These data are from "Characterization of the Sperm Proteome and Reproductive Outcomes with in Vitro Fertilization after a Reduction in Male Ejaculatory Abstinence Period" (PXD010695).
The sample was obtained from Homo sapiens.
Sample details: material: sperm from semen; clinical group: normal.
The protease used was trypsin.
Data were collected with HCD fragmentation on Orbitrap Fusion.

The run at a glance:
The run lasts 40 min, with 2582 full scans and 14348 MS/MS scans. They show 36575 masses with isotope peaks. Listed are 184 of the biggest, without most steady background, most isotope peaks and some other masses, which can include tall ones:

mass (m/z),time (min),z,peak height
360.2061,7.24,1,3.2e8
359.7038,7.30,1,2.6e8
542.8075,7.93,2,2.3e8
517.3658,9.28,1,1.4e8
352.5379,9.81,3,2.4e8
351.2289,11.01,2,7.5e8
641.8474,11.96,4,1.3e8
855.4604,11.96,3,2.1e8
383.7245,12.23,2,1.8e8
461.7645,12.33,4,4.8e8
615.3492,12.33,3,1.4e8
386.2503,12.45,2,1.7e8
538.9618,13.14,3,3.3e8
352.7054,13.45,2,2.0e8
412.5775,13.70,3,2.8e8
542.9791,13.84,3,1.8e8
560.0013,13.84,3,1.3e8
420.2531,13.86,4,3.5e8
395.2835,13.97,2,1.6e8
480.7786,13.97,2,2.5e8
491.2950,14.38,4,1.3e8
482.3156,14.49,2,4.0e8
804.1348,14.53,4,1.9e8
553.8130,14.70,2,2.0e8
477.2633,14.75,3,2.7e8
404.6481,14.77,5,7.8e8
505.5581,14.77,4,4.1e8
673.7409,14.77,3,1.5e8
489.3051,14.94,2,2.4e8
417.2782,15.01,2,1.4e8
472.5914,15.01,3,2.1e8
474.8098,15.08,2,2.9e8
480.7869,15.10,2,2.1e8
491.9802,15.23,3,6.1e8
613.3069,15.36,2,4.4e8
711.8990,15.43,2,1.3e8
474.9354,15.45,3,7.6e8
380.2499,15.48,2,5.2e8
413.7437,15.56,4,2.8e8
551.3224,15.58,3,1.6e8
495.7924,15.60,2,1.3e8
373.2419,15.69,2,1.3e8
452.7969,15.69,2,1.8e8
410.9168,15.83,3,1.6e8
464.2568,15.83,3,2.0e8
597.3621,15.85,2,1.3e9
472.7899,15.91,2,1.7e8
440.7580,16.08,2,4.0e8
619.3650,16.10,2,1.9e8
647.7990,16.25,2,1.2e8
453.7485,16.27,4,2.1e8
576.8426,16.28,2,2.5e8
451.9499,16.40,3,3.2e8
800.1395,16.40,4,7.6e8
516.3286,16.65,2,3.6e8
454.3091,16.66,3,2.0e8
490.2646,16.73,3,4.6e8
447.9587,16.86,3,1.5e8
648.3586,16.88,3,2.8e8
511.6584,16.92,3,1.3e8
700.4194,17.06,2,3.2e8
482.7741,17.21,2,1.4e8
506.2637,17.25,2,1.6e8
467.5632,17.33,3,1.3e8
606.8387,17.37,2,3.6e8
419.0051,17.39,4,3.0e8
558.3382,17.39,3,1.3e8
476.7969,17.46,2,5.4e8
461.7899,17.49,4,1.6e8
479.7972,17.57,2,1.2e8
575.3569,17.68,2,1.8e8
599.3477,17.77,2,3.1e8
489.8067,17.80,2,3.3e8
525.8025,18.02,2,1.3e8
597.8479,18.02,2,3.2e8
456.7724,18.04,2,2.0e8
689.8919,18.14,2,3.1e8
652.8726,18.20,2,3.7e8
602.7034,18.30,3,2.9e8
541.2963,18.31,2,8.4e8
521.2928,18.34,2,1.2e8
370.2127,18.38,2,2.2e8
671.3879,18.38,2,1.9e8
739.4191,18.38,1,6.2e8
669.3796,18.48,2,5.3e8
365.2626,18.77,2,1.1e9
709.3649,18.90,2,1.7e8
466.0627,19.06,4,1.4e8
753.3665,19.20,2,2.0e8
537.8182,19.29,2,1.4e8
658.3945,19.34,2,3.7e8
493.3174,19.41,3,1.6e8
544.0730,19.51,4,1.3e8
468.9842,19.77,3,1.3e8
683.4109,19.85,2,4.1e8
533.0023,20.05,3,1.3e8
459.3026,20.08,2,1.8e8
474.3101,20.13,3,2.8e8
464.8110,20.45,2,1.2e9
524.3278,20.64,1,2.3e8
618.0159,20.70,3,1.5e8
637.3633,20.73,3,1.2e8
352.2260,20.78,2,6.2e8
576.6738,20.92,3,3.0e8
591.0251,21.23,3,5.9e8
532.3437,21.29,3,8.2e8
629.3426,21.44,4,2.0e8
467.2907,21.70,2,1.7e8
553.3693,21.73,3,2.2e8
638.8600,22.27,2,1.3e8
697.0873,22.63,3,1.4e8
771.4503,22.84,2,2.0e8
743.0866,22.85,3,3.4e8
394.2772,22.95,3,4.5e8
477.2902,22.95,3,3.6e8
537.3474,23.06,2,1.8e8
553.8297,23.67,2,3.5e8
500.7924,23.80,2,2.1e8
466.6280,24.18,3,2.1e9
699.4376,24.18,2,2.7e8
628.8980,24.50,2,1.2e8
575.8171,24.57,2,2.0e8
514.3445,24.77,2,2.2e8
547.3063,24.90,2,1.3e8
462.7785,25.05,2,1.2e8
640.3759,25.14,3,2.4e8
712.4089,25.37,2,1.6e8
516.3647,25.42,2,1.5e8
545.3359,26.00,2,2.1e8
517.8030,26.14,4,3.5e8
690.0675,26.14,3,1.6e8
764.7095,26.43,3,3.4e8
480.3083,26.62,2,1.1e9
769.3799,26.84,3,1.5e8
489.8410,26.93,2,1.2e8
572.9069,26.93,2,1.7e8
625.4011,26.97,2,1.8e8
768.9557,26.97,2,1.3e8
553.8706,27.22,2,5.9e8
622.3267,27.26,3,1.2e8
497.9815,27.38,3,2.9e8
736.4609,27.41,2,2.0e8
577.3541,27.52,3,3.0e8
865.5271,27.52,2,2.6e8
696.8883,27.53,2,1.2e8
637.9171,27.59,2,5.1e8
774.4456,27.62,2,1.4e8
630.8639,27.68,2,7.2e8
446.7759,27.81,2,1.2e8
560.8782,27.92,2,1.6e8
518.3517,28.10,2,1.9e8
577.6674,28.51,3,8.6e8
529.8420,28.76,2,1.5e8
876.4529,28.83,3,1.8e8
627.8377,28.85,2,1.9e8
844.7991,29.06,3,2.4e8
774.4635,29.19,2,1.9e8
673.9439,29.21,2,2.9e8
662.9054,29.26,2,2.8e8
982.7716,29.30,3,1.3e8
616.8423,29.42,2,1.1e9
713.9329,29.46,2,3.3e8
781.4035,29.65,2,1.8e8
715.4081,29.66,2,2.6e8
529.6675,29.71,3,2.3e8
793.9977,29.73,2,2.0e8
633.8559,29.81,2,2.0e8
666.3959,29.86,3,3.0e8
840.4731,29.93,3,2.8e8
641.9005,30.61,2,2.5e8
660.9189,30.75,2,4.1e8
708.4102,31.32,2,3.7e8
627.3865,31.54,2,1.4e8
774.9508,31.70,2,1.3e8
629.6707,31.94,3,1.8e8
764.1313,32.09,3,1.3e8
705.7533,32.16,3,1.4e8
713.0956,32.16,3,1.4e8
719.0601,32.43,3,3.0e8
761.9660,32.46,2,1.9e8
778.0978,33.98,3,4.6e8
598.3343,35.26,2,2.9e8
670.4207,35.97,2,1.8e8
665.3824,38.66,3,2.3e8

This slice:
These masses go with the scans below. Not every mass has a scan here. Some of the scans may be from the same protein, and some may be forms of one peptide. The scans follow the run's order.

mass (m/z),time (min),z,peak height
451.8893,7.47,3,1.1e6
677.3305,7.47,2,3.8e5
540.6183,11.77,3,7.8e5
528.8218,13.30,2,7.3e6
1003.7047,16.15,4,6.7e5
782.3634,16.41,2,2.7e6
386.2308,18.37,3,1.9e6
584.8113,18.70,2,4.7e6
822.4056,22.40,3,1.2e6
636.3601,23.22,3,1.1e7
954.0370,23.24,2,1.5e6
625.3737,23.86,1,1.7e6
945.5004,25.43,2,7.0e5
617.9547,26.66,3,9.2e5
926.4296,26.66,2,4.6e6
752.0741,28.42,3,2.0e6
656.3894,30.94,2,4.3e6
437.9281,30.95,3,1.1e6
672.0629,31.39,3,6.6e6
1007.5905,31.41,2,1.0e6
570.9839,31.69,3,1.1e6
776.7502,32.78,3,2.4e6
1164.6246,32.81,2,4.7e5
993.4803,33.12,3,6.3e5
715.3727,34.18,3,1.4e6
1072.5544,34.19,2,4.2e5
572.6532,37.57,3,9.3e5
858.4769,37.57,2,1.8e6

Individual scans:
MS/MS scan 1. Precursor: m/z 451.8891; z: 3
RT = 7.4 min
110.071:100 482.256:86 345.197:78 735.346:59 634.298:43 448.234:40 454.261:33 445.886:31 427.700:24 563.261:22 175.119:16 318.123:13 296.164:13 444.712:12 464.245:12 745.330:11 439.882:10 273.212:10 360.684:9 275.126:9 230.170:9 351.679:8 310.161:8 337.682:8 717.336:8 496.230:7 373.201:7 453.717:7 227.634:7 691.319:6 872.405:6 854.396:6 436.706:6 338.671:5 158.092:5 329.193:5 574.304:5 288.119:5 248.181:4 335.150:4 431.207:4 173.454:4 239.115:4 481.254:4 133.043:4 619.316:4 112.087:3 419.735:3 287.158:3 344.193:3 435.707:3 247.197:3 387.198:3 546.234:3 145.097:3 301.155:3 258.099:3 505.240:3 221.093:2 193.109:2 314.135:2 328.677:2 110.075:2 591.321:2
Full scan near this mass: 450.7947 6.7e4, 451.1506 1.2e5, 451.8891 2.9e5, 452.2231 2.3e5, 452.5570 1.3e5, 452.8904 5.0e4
Matched peaks: y1 175.12, y2 335.15, y3 448.23, y4 563.26, y5 634.30, y6 735.35, y7 872.41, y7^2 436.71, y8^2 505.24, b1 345.20, b2 482.26, b3 619.32, b3^2 310.16, b4^2 360.68, b6^2 453.72, y1-17 158.09, y2-17 318.12, y3-17 431.21, y4-17 546.23, y6-18 717.34, y7-18 854.40, y7-18^2 427.70, y8-18^2 496.23, b2-18 464.25, b3-18^2 301.16, b4-18^2 351.68, b5-18^2 387.20, b6-18^2 444.71, a2 454.26, a3 591.32, precursor-18^3 445.89, internal-HT 239.12, internal-HH 275.13, internal-TAD 288.12, Imm-H 110.07, Imm-R-17 112.09, Imm-C(cam) 133.04, whole tag 230.17
Match: (+229.16)-DHHTADLC(+57.02)R
Match confidence: 99%
Protein: Protein-glutamine gamma-glutamyltransferase 2 (TGM2, P21980)

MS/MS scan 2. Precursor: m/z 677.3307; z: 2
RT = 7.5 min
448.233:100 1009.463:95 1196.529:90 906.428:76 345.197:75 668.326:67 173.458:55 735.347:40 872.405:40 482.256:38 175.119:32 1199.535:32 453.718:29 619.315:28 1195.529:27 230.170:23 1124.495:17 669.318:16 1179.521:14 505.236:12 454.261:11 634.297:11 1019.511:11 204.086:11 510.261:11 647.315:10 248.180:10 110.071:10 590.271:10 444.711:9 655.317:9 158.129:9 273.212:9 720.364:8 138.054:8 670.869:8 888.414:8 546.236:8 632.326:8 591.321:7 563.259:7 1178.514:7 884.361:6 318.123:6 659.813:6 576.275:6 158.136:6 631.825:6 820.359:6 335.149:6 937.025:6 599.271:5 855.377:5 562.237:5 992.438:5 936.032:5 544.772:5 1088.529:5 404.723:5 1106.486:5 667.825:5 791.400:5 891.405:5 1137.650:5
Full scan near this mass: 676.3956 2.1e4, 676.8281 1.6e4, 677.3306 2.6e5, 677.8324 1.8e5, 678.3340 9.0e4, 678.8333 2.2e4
The same neutral mass as scan 1, in a different charge state and at about the same time. The peaks in common include scan 1's y1, y2, y3, y4, y5, y6, y7 and y8^2.
Matched peaks: y1 175.12, y2 335.15, y3 448.23, y4 563.26, y5 634.30, y6 735.35, y7 872.41, y8 1009.46, y8^2 505.24, b1 345.20, b2 482.26, b3 619.32, b4 720.36, b5 791.40, b6 906.43, b6^2 453.72, b7 1019.51, b7^2 510.26, b8^2 590.27, y2-17 318.12, y4-17 546.24, y7-17 855.38, y8-17 992.44, b6-18 888.41, b6-18^2 444.71, a2 454.26, a3 591.32, precursor-18^2 668.33, Imm-H 110.07, whole tag 230.17
Match: (+229.16)-DHHTADLC(+57.02)R
Match confidence: 99%
Protein: Protein-glutamine gamma-glutamyltransferase 2 (TGM2, P21980)

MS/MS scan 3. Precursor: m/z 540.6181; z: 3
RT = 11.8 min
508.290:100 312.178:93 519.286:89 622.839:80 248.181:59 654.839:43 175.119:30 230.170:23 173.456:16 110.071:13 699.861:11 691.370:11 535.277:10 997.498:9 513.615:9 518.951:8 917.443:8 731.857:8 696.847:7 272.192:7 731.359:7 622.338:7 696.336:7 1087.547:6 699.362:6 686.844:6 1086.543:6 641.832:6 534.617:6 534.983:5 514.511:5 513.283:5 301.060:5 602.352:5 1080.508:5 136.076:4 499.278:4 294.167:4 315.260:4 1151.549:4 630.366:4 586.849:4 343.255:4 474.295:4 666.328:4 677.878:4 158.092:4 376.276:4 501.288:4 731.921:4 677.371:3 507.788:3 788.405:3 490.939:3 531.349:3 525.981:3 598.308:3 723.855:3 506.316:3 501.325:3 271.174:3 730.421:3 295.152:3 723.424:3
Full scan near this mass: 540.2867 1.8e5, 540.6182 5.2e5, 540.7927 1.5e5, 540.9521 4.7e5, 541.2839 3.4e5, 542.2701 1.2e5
Matched peaks: none
Match: no reliable match

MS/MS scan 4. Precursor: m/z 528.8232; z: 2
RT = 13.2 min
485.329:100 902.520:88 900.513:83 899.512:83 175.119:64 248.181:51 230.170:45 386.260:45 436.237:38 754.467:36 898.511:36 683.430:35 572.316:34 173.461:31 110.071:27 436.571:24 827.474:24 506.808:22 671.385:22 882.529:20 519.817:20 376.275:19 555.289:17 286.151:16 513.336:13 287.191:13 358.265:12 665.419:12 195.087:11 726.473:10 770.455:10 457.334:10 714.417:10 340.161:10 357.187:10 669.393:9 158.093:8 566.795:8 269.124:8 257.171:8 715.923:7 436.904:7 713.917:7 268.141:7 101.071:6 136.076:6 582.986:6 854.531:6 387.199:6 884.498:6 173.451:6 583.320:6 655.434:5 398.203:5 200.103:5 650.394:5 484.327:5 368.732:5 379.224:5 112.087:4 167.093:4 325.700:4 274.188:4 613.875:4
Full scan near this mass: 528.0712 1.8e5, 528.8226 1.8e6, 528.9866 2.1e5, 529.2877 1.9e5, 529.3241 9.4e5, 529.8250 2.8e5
Matched peaks: y1 175.12, y5 572.32, y6 671.39, y7 770.46, b1 287.19, b2 386.26, b3 485.33, b5 683.43, b6 754.47, b7 882.53, y1-17 158.09, y2-17 286.15, y3-17 357.19, y5-17 555.29, b5-18 665.42, a2 358.27, a3 457.33, a5 655.43, a6 726.47, a7 854.53, precursor-18^2 519.82, internal-PTAQ 398.20, Imm-Q 101.07, Imm-R-17 112.09, whole tag 230.17
Match: (+229.16)-GVVPTAQR
Match confidence: 99%
Protein: Brain mitochondrial carrier protein 1 (SLC25A14, O95258)

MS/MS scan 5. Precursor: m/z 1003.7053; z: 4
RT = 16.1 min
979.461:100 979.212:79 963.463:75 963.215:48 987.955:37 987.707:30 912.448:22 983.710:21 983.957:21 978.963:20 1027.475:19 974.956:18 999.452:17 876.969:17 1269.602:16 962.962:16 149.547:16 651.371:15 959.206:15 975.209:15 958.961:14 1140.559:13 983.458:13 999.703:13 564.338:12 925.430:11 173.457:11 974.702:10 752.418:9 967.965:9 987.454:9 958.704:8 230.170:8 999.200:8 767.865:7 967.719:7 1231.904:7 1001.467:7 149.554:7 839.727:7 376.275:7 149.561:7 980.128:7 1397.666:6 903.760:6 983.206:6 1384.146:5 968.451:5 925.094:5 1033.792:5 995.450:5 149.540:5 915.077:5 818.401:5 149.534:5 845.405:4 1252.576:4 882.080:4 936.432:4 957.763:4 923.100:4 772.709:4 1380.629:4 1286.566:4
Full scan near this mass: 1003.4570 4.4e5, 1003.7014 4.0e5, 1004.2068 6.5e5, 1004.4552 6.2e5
Matched peaks: none
Match: no confident match

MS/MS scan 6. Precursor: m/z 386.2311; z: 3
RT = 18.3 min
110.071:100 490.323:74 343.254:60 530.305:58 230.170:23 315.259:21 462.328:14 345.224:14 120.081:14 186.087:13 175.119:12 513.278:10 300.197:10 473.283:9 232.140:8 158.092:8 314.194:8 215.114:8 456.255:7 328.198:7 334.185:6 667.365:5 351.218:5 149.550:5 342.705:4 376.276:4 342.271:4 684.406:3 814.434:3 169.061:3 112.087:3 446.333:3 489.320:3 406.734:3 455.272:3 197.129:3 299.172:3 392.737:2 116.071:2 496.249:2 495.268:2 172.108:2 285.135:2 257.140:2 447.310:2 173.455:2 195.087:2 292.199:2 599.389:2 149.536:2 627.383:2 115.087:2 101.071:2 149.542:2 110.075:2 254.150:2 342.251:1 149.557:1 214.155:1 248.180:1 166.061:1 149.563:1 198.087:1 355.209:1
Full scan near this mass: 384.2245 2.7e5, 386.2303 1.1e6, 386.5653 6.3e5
Matched peaks: y1 175.12, y2 232.14, y3 345.22, y4 473.28, y5 530.31, y6 667.37, y6^2 334.19, y7 814.43, b1 343.25, b2 490.32, b3 627.38, b3^2 314.19, b4 684.41, b4^2 342.71, b5^2 406.73, y1-17 158.09, y2-17 215.11, y3-17 328.20, y4-18 455.27, y4-17 456.26, y5-17 513.28, y5-17^2 257.14, a1 315.26, a2 462.33, a3 599.39, internal-GQ 186.09, internal-HG 195.09, internal-FH 285.14, internal-GQL 299.17, Imm-Q 101.07, Imm-H 110.07, Imm-R-17 112.09, Imm-F 120.08, whole tag 230.17
Match: (+229.16)-IFHGQLGR
Match confidence: 99%
Protein: Lipase member I (LIPI, Q6XZB0)

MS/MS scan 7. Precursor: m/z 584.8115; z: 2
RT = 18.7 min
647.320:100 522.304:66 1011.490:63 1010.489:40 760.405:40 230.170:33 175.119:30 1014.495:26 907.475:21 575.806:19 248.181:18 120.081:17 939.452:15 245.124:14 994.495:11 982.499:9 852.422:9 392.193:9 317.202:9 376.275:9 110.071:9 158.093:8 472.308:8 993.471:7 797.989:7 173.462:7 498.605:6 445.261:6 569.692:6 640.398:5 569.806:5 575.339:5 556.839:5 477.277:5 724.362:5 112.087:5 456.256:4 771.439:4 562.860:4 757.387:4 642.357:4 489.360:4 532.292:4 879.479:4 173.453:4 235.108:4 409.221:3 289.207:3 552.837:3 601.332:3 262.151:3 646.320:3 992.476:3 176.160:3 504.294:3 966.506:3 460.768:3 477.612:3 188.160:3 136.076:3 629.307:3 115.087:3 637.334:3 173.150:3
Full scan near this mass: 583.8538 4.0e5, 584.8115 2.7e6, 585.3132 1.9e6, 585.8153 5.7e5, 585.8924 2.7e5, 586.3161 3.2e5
Matched peaks: y1 175.12, y2 262.15, y3 409.22, y4 522.30, y5 637.33, y6 724.36, y7 852.42, b1 317.20, b2 445.26, b3 532.29, b4 647.32, b5 760.41, b6 907.48, b7 994.50, y1-17 158.09, y2-17 245.12, y3-17 392.19, b4-18 629.31, a1 289.21, a3 504.29, a6 879.48, a7 966.51, precursor-18^2 575.81, internal-FS 235.11, Imm-R-17 112.09, Imm-F 120.08, whole tag 230.17
Match: (+229.16)-SQSDIFSR
Match confidence: 99%
Protein: Dual specificity testis-specific protein kinase 2 (TESK2, Q96S53)

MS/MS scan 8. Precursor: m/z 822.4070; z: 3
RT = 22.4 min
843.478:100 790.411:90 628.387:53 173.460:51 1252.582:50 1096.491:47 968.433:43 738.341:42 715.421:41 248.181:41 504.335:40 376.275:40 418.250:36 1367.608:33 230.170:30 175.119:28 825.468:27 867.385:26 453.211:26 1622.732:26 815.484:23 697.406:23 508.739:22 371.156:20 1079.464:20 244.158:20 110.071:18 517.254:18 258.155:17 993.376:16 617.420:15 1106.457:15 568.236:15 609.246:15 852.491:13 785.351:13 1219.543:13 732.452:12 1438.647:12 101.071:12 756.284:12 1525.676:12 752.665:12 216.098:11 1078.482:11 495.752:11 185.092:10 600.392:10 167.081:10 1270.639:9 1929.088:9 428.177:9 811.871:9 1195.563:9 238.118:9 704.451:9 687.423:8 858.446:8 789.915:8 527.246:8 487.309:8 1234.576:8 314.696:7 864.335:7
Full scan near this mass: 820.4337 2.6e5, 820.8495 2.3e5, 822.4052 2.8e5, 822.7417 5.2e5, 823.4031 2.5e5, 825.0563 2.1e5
Matched peaks: y1 175.12, y3 453.21, y4 568.24, y6 738.34, y7 867.39, y8 968.43, y9 1096.49, y10 1195.56, y11 1252.58, y12 1367.61, y13 1438.65, y14 1525.68, y15 1622.73, y15^2 811.87, b2 418.25, b4 628.39, b5 715.42, b6 843.48, b11 1270.64, y9-18 1078.48, y9-17 1079.46, y11-18 1234.58, b5-18 697.41, b6-18 825.47, a3 487.31, a4 600.39, a5 687.42, a6 815.48, internal-PS-18 167.08, internal-PS 185.09, internal-SQ 216.10, internal-PSAN(+0.98) 371.16, internal-PSAN(+0.98)G 428.18, internal-PSAN(+0.98)GV 527.25, Imm-Q 101.07, whole tag 230.17
Match: (+229.16)-STPLSQPSAN(+0.98)GVQTEGLDYDR
Match confidence: 99%
Protein: Protein enabled homolog (ENAH, Q8N8S7)

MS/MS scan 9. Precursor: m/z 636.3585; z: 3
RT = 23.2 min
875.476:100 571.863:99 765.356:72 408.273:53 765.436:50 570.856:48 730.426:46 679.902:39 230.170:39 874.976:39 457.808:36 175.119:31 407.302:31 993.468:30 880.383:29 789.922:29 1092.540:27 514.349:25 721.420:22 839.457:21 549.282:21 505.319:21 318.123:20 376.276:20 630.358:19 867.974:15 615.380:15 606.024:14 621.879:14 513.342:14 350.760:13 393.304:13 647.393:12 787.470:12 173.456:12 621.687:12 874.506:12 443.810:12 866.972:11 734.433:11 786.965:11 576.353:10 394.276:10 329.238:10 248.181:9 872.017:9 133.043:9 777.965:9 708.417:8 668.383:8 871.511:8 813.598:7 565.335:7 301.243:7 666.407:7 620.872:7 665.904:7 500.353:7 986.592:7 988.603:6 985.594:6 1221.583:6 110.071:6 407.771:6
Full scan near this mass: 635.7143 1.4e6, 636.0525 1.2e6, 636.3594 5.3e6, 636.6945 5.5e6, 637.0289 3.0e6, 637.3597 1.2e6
Matched peaks: y1 175.12, y4 549.28, y6 765.36, y7 880.38, y8 993.47, y9 1092.54, y10 1221.58, y11^2 789.92, b1 329.24, b3^2 408.27, b4^2 457.81, b5^2 514.35, b6^2 571.86, b7^2 615.38, b8^2 679.90, b9^2 730.43, b10^2 786.97, y2-17 318.12, b9-18^2 721.42, b10-18^2 777.97, a1 301.24, precursor-18^3 630.36, Imm-C(cam) 133.04, whole tag 230.17, b10^2+i 787.47
Match: (+229.16)-VK(+229.16)EVLDSETLC(+57.02)R
Match confidence: 99%
Protein: Serine/threonine-protein kinase STK11 (STK11, Q15831)

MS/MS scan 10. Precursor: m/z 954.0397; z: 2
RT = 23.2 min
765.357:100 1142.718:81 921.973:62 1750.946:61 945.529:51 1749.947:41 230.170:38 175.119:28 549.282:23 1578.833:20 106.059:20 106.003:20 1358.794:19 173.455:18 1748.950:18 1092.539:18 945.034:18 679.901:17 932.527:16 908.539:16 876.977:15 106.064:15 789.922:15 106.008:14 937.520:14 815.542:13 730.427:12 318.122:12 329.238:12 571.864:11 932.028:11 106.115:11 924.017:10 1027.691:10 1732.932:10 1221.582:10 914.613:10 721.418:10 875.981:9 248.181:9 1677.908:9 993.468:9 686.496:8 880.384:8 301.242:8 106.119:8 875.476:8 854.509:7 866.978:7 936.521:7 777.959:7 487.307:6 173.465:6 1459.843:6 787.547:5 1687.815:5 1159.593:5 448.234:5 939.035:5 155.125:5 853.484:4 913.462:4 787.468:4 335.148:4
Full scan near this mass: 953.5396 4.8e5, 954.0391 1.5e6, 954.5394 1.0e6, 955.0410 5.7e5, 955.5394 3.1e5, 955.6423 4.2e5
Same neutral mass as scan 9, at another charge and at about the same time. The peaks in common include that scan's y1, y4, y6, y7, y8, y9, y10 and y11^2.
Matched peaks: y1 175.12, y2 335.15, y3 448.23, y4 549.28, y6 765.36, y7 880.38, y8 993.47, y9 1092.54, y10 1221.58, y11 1578.83, y11^2 789.92, b1 329.24, b2 686.50, b3 815.54, b4 914.61, b5 1027.69, b6 1142.72, b6^2 571.86, b8 1358.79, b8^2 679.90, b9 1459.84, b9^2 730.43, b11^2 866.98, y2-17 318.12, b9-18^2 721.42, b10-18^2 777.96, a1 301.24, a3 787.55, precursor-18^2 945.03, precursor-17^2 945.53, internal-K(+229.16)E 487.31, whole tag 230.17
Match: (+229.16)-VK(+229.16)EVLDSETLC(+57.02)R
Match confidence: 99%
Protein: Serine/threonine-protein kinase STK11 (STK11, Q15831)

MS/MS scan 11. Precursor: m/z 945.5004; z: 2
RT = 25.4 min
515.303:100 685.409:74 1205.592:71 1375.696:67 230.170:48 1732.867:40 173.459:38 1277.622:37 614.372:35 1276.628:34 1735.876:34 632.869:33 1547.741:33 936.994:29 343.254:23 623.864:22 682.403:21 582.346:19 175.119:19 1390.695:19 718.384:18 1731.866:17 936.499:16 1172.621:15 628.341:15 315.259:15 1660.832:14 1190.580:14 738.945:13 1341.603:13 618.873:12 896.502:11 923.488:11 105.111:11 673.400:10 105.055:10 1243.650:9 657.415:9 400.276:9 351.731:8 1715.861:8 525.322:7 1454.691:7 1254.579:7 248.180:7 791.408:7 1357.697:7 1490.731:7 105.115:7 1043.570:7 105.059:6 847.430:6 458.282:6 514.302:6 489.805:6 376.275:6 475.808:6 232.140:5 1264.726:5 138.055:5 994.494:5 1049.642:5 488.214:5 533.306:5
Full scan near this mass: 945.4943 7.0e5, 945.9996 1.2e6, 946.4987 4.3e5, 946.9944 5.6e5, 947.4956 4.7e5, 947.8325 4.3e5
Matched peaks: y1 175.12, y2 232.14, y5 533.31, y7 718.38, y8 847.43, y9 994.49, y11 1205.59, y12 1276.63, y13 1375.70, y14 1490.73, y15 1547.74, b1 343.25, b2 400.28, b3 515.30, b4 614.37, b5 685.41, b7 896.50, b8 1043.57, b9 1172.62, b10 1243.65, b11 1357.70, a1 315.26, a5 657.42, precursor-18^2 936.50, precursor-17^2 936.99, internal-PNFE 488.21, whole tag 230.17, y12+i 1277.62
Match: (+229.16)-LGDVAPNFEANTTVGR
Match confidence: 99%
Protein: Peroxiredoxin-6 (PRDX6, P30041)

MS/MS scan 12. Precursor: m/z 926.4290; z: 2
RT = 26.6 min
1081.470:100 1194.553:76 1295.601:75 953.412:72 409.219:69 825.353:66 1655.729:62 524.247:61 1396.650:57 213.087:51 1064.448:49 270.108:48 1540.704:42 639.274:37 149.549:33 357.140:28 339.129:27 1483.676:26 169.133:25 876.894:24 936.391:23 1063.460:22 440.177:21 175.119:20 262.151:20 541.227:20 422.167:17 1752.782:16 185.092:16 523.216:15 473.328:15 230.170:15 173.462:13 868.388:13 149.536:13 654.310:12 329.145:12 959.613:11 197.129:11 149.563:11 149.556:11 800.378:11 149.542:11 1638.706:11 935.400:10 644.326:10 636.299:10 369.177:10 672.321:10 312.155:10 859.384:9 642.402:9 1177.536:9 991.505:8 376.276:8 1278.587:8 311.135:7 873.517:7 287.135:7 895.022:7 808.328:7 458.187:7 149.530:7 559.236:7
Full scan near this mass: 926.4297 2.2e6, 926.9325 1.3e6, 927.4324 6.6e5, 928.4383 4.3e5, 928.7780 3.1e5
Matched peaks: y1 175.12, y2 262.15, y3 409.22, y4 524.25, y5 639.27, y6 825.35, y7 953.41, y8 1081.47, y9 1194.55, y10 1295.60, y11 1396.65, y12 1483.68, y13 1540.70, y14 1655.73, y15 1752.78, y15^2 876.89, b2 197.13, b3 312.16, b4 369.18, y6-17 808.33, y7-18 935.40, y7-17 936.39, y8-18 1063.46, y8-17 1064.45, y9-17 1177.54, y14-17 1638.71, y15-17^2 868.39, a2 169.13, internal-PD-28 185.09, internal-PD 213.09, internal-PDG 270.11, internal-PDGS 357.14, internal-PDGST 458.19, internal-PDGSTT 559.24
Match: VPDGSTTLQQWDDFSR
Match confidence: 99%
Protein: Tektin-2 (TEKT2, Q9UIF3)

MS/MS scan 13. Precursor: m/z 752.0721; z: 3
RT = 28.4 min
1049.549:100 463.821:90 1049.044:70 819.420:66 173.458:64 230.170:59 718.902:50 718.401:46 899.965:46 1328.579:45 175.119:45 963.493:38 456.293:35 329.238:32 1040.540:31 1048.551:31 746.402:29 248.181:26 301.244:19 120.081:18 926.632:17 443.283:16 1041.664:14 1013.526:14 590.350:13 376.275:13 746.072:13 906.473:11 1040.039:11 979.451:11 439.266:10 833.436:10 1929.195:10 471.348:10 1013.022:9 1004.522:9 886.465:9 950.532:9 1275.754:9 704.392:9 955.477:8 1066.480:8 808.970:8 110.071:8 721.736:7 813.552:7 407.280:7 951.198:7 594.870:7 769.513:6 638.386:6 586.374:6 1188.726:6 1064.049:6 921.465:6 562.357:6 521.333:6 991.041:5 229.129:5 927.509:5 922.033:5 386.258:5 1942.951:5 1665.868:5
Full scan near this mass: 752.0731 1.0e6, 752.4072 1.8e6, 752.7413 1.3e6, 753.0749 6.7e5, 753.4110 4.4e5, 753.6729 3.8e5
Matched peaks: y1 175.12, y4 456.29, y5 813.55, y5^2 407.28, y6 926.63, y6^2 463.82, y7 1041.66, y7^2 521.33, y8 1188.73, y8^2 594.87, y9 1275.75, y9^2 638.39, y10^2 718.40, y13^2 906.47, y14^2 963.49, b1 329.24, b2 443.28, b3 590.35, b4 704.39, b5 819.42, b6 979.45, b7 1066.48, b9 1328.58, b11^2 899.97, b14^2 1040.54, y2-17 229.13, y4-17 439.27, a1 301.24, a3 562.36, precursor-18^3 746.07, precursor-17^3 746.40, internal-LK(+229.16) 471.35, internal-DLK(+229.16) 586.37, Imm-F 120.08, whole tag 230.17, y10^2+i 718.90
Match: (+229.16)-VNFNDC(+57.02)SFDLK(+229.16)PLAR
Match confidence: 99%
Protein: Protein FAM228B (FAM228B, P0C875)

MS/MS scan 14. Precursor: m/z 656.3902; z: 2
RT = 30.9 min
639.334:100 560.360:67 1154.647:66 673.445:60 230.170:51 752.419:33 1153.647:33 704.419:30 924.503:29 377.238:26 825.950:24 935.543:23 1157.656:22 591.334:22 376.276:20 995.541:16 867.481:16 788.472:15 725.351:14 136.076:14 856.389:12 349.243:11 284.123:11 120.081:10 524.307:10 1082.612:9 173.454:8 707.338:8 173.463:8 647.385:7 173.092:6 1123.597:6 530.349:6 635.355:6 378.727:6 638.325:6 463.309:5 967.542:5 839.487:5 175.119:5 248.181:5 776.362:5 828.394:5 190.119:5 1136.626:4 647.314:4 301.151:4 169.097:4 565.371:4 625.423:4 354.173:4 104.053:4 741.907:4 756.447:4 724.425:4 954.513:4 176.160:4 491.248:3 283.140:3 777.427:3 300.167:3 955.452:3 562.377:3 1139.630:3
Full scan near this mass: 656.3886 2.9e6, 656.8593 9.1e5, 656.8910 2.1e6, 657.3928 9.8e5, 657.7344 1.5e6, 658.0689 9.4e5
Matched peaks: y1 376.28, y2 463.31, y3 560.36, y4 673.45, y5 788.47, y6 935.54, b1 377.24, b2 524.31, b3 639.33, b4 752.42, a1 349.24, a4 724.43, precursor-18^2 647.39, Imm-F 120.08, whole tag 230.17
Match: (+229.16)-FFDLPSK(+229.16)
Match confidence: 99%
Protein: Dual specificity testis-specific protein kinase 2 (TESK2, Q96S53)

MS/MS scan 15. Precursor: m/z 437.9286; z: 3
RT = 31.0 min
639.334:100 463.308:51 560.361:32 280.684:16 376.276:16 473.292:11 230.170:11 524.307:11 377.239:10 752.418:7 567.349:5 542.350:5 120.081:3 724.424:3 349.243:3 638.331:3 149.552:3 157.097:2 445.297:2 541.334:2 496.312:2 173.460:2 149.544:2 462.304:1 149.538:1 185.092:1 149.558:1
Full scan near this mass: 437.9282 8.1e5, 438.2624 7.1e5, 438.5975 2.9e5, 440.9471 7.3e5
Same neutral mass as scan 14, in a different charge state and at about the same time. Shared peaks include that scan's b1, b2, b3, b4, y1, y2 and y3.
Matched peaks: y1 376.28, y2 463.31, y3 560.36, y3^2 280.68, b1 377.24, b2 524.31, b3 639.33, b4 752.42, y2-18 445.30, y3-18 542.35, a1 349.24, a2 496.31, a4 724.42, internal-PS-28 157.10, internal-PS 185.09, Imm-F 120.08, whole tag 230.17
Match: (+229.16)-FFDLPSK(+229.16)
Match confidence: 99%
Protein: Dual specificity testis-specific protein kinase 2 (TESK2, Q96S53)

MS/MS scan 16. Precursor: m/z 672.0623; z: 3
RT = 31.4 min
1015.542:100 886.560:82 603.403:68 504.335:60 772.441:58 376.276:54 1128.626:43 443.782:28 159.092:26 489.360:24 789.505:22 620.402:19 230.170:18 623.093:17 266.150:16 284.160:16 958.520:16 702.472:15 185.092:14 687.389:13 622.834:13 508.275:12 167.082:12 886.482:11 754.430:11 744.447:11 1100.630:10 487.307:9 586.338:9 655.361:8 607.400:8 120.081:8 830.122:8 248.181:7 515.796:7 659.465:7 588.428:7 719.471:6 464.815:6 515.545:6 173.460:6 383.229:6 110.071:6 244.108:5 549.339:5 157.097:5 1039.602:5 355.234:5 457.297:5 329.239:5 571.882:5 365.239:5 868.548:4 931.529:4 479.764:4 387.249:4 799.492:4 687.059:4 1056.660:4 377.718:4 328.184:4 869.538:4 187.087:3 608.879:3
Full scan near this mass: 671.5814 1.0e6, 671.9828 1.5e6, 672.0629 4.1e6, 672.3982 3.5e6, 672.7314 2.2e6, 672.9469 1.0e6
Matched peaks: y1 376.28, y2 504.34, y3 603.40, y4 702.47, y5 789.51, y6 886.56, y6^2 443.78, y8 1056.66, b1 329.24, b2 457.30, b3 586.34, b5 772.44, b6 958.52, b7 1015.54, b8 1128.63, y2-17 487.31, y6-18 868.55, y6-17 869.54, b4-18 655.36, b5-18 754.43, a5 744.45, a8 1100.63, internal-PS-28 157.10, internal-PS-18 167.08, internal-PS 185.09, internal-WG 244.11, internal-PSV-18 266.15, internal-PSV 284.16, internal-PSVV 383.23, Imm-W 159.09, whole tag 230.17
Match: (+229.16)-VQESVWGLPSVVQK(+229.16)
Match confidence: 99%
Protein: Spermatogenesis-associated protein 31D3 (SPATA31D3, P0C874) (or a close relative)

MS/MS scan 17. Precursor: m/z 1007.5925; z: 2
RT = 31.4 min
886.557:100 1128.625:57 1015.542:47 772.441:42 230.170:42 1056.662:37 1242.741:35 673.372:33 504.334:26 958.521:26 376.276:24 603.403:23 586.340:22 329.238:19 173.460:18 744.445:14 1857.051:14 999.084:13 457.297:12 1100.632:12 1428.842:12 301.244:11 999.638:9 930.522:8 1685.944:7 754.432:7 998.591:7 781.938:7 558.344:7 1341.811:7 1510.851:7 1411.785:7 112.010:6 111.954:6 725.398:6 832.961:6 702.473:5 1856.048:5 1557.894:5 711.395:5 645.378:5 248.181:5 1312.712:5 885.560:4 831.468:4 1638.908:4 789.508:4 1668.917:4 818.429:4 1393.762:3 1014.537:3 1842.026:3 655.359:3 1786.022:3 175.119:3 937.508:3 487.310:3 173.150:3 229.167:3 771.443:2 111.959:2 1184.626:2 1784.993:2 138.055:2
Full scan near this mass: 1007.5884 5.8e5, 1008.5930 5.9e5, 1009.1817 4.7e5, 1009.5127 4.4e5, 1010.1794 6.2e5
The same neutral mass as scan 16, in a different charge state and at about the same time. The peaks in common include that scan's b8, y1, y2, y3, y4, y5, y6 and y8.
Matched peaks: y1 376.28, y2 504.33, y3 603.40, y4 702.47, y5 789.51, y6 886.56, y7 999.64, y8 1056.66, y9 1242.74, y10 1341.81, y11 1428.84, y12 1557.89, y13 1685.94, b1 329.24, b2 457.30, b3 586.34, b4 673.37, b5 772.44, b6 958.52, b7 1015.54, b8 1128.63, b10 1312.71, b11 1411.79, b12 1510.85, b13 1638.91, y2-17 487.31, y13-17 1668.92, b4-18 655.36, b5-18 754.43, b11-18 1393.76, a1 301.24, a3 558.34, a4 645.38, a5 744.45, a6 930.52, a8 1100.63, precursor-18^2 998.59, precursor-17^2 999.08, whole tag 230.17
Match: (+229.16)-VQESVWGLPSVVQK(+229.16)
Match confidence: 99%
Protein: Spermatogenesis-associated protein 31D3 (SPATA31D3, P0C874) (or a close relative)

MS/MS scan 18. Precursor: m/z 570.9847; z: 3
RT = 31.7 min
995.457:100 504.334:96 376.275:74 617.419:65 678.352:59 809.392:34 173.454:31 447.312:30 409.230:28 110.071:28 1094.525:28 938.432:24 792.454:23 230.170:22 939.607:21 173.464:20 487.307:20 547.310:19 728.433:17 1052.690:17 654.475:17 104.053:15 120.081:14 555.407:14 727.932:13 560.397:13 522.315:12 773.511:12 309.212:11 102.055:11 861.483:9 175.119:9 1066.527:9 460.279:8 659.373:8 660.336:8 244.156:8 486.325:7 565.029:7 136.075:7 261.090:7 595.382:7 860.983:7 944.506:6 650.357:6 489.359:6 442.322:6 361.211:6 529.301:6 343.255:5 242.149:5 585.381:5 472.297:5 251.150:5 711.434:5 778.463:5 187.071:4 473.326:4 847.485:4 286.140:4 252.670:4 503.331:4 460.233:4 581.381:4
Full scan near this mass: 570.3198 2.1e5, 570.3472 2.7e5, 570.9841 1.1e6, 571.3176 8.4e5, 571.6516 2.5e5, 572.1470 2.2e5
Matched peaks: y1 376.28, y2 504.33, y2^2 252.67, y3 617.42, y3^2 309.21, y5 773.51, b1 361.21, b2 460.28, b3 547.31, b4 678.35, b5 809.39, b6 938.43, b7 995.46, b8 1094.53, y2-18 486.33, y2-17 487.31, y2-17^2 244.16, b3-18 529.30, b4-18 660.34, a4 650.36, a8 1066.53, internal-EG 187.07, internal-IQ 242.15, internal-ME 261.09, internal-EGV 286.14, Imm-E 102.06, Imm-M 104.05, whole tag 230.17
Match: (+229.16)-MVSMMEGVIQK(+229.16)
Match confidence: 99%
Protein: Afadin (AFDN, P55196)

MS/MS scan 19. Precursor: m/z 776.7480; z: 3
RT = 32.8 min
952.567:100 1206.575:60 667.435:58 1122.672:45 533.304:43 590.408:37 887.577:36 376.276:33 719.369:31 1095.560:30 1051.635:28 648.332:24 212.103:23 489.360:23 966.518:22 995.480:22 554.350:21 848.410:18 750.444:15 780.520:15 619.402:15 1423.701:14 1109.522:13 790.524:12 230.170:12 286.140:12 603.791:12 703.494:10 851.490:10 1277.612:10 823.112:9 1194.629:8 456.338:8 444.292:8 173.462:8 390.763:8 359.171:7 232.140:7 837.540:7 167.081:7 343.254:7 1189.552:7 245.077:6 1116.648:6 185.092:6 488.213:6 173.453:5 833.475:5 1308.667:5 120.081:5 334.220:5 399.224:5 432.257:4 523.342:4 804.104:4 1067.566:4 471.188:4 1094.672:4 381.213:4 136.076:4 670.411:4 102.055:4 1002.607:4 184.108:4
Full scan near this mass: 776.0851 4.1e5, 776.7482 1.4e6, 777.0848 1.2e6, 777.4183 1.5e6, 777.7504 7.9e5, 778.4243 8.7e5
Matched peaks: y2 232.14, y4 432.26, y5 533.30, y6 648.33, y7 719.37, y8 848.41, y9 995.48, y10 1109.52, y11 1206.58, y11^2 603.79, y12 1277.61, b4 554.35, b5 667.44, b6 780.52, b7 837.54, b8 952.57, b9 1051.64, b10 1122.67, y11-17 1189.55, a10 1094.67, internal-PN-28 184.11, internal-PN 212.10, internal-LGD 286.14, internal-PNF 359.17, internal-LLGD 399.22, internal-PNFE 488.21, Imm-E 102.06, Imm-F 120.08, whole tag 230.17
Match: (+229.16)-PGGLLLGDVAPNFEAN(+0.98)TTVGR
Match confidence: 99%
Protein: Peroxiredoxin-6 (PRDX6, P30041)

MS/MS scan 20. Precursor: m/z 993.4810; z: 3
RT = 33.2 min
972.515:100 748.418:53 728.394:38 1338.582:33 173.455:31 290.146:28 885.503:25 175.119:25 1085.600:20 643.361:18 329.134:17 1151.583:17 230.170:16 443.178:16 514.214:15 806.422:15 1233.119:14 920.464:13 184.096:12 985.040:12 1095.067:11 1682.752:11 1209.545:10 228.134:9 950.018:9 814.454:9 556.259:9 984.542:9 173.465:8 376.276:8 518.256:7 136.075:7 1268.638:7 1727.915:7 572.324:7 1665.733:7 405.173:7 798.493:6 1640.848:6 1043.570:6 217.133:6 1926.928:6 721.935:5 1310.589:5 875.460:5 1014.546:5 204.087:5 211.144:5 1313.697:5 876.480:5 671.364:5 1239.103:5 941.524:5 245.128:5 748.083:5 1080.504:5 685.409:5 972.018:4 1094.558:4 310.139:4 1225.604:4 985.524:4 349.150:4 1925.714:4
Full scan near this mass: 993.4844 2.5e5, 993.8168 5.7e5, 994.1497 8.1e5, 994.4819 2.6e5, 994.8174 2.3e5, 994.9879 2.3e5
Matched peaks: y1 175.12, y2 290.15, y3 405.17, y4 518.26, y6 728.39, y7 875.46, y8 972.52, y9 1085.60, y10 1313.70, y13 1640.85, b3 572.32, b4 643.36, b5 806.42, b6 920.46, b7 1080.50, b8 1209.55, b9 1338.58, b12 1665.73, a9 1310.59, internal-LP 211.14, internal-PF-28 217.13, internal-IN 228.13, internal-PF 245.13, internal-NAY 349.15, internal-PTEK(+100.02) 556.26, Imm-Y 136.08, whole tag 230.17
Match: (+229.16)-DINAYNC(+57.02)EEPTEK(+100.02)LPFPIIDDR
Match confidence: 90%
Protein: Peroxiredoxin-6 (PRDX6, P30041)

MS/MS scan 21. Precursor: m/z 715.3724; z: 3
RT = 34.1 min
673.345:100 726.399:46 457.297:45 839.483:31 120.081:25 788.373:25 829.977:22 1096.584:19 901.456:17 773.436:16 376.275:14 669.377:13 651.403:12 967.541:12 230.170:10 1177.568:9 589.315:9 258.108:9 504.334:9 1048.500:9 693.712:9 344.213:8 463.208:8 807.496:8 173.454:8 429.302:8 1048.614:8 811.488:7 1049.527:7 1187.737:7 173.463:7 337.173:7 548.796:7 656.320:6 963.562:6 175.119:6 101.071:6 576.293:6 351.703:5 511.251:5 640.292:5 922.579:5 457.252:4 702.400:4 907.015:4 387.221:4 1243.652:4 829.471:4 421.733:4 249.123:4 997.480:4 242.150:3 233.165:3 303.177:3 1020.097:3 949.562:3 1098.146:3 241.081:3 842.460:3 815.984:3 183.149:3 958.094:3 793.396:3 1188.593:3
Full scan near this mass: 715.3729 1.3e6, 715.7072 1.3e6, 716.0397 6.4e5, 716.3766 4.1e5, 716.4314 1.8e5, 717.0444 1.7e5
Matched peaks: y1 175.12, y2 303.18, y3 463.21, y4 576.29, y5 673.35, y5^2 337.17, y6 788.37, y7 901.46, y9 1177.57, b1 344.21, b2 457.30, b4 669.38, b5 726.40, b6 839.48, b7 967.54, b8 1096.58, b9 1243.65, y5-17 656.32, a2 429.30, a6 811.49, internal-LQ 242.15, internal-QE 258.11, internal-PN(+0.98)GLQ 511.25, internal-PN(+0.98)GLQE 640.29, Imm-Q 101.07, Imm-F 120.08, whole tag 230.17
Match: (+229.16)-NIPN(+0.98)GLQEFLDPLC(+57.02)QR
Match confidence: 98%
Protein: Afadin (AFDN, P55196)

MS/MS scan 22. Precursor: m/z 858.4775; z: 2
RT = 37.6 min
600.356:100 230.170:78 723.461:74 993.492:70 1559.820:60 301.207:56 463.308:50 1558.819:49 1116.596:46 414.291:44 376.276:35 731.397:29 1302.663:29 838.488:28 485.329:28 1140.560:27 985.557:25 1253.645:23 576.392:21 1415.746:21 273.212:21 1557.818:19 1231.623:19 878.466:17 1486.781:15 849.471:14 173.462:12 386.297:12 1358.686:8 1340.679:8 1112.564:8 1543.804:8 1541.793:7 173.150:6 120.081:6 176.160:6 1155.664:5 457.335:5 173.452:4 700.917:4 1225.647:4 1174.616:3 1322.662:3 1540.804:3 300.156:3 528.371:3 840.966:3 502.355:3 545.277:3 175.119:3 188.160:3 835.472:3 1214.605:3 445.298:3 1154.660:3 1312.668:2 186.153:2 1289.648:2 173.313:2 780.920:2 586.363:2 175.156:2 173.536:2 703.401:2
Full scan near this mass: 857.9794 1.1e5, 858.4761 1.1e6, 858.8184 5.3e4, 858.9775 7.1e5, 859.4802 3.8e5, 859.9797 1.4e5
Matched peaks: y1 376.28, y2 463.31, y3 576.39, y4 723.46, y5 838.49, y6 985.56, y7 1116.60, y8 1231.62, y9 1302.66, y10 1415.75, b1 301.21, b2 414.29, b3 485.33, b4 600.36, b5 731.40, b6 878.47, b7 993.49, b8 1140.56, b9 1253.65, b10 1340.68, y2-18 445.30, y8-17 1214.61, b10-18 1322.66, a1 273.21, a2 386.30, a3 457.34, a5 703.40, a8 1112.56, a9 1225.65, precursor-18^2 849.47, internal-LAD 300.16, Imm-F 120.08, whole tag 230.17
Match: (+229.16)-ALADMFDFLSK(+229.16)
Match confidence: 99%
Protein: Cilia- and flagella-associated protein 91 (CFAP91, Q7Z4T9)

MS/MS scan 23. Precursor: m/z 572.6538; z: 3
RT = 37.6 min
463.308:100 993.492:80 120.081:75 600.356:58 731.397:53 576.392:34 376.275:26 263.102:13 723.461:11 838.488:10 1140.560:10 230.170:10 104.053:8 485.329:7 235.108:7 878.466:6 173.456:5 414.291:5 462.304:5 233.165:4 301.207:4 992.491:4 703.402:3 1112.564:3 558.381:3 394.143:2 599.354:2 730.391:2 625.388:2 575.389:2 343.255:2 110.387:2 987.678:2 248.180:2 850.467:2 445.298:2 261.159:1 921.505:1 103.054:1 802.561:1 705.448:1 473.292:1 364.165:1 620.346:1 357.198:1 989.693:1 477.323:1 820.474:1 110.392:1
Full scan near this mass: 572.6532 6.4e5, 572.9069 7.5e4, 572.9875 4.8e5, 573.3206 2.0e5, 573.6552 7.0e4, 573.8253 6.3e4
The same neutral mass as scan 22, in a different charge state and at about the same time. Recurring here: that scan's b6, b7, b8, y1, y2, y3, y4 and y5.
Matched peaks: y1 376.28, y2 463.31, y3 576.39, y4 723.46, y5 838.49, b1 301.21, b2 414.29, b3 485.33, b4 600.36, b5 731.40, b6 878.47, b7 993.49, b8 1140.56, y2-18 445.30, y3-18 558.38, y4-18 705.45, y5-18 820.47, a5 703.40, a6 850.47, a8 1112.56, internal-FL-28 233.17, internal-FD-28 235.11, internal-FL 261.16, internal-FD 263.10, internal-DMF 394.14, Imm-M 104.05, Imm-F 120.08, whole tag 230.17
Match: (+229.16)-ALADMFDFLSK(+229.16)
Match confidence: 99%
Protein: Cilia- and flagella-associated protein 91 (CFAP91, Q7Z4T9)

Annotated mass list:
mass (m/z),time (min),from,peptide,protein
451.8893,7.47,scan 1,(+229.16)-DHHTADLC(+57.02)R,TGM2
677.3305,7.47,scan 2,(+229.16)-DHHTADLC(+57.02)R,TGM2
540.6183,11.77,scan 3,not assigned,-
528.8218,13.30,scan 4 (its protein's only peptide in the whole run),(+229.16)-GVVPTAQR,SLC25A14 (rests on one peptide)
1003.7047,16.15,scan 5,not assigned,-
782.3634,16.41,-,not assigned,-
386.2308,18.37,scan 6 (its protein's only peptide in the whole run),(+229.16)-IFHGQLGR,LIPI (rests on one peptide)
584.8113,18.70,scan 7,(+229.16)-SQSDIFSR,TESK2
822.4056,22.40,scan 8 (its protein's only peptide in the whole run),(+229.16)-STPLSQPSAN(+0.98)GVQTEGLDYDR,ENAH (rests on one peptide)
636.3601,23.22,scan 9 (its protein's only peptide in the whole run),(+229.16)-VK(+229.16)EVLDSETLC(+57.02)R,STK11 (rests on one peptide)
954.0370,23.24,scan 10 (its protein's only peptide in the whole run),(+229.16)-VK(+229.16)EVLDSETLC(+57.02)R,STK11 (rests on one peptide)
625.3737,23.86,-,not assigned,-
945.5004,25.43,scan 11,(+229.16)-LGDVAPNFEANTTVGR,PRDX6
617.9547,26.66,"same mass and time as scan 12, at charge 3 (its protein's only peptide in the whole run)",VPDGSTTLQQWDDFSR,TEKT2 (rests on one peptide)
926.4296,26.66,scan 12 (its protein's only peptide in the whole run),VPDGSTTLQQWDDFSR,TEKT2 (rests on one peptide)
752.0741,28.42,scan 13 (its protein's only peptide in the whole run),(+229.16)-VNFNDC(+57.02)SFDLK(+229.16)PLAR,FAM228B (rests on one peptide)
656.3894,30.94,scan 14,(+229.16)-FFDLPSK(+229.16),TESK2
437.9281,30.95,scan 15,(+229.16)-FFDLPSK(+229.16),TESK2
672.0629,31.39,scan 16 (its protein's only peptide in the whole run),(+229.16)-VQESVWGLPSVVQK(+229.16),SPATA31D3 (or a close relative) (rests on one peptide)
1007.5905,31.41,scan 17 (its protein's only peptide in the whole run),(+229.16)-VQESVWGLPSVVQK(+229.16),SPATA31D3 (or a close relative) (rests on one peptide)
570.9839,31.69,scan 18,(+229.16)-MVSMMEGVIQK(+229.16),AFDN
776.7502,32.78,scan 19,(+229.16)-PGGLLLGDVAPNFEAN(+0.98)TTVGR,PRDX6
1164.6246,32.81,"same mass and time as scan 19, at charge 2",(+229.16)-PGGLLLGDVAPNFEAN(+0.98)TTVGR,PRDX6
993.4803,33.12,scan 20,(+229.16)-DINAYNC(+57.02)EEPTEK(+100.02)LPFPIIDDR,PRDX6
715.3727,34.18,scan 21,(+229.16)-NIPN(+0.98)GLQEFLDPLC(+57.02)QR,AFDN
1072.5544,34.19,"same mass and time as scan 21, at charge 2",(+229.16)-NIPN(+0.98)GLQEFLDPLC(+57.02)QR,AFDN
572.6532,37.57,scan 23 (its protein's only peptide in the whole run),(+229.16)-ALADMFDFLSK(+229.16),CFAP91 (rests on one peptide)
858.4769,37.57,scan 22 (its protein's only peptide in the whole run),(+229.16)-ALADMFDFLSK(+229.16),CFAP91 (rests on one peptide)

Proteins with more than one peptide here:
- Scans 7, 14 and 15: 2 peptides of Dual specificity testis-specific protein kinase 2 (TESK2, Q96S53). These scans cover residues 367-374 and 415-421 of its 571 residues.
- Scans 11, 19 and 20: 3 peptides of Peroxiredoxin-6 (PRDX6, P30041). These scans cover residues 2-22 and 85-106 of its 224 residues.
- Scans 18 and 21: 2 peptides of Afadin (AFDN, P55196). These scans cover residues 670-680 and 947-962 of its 1824 residues.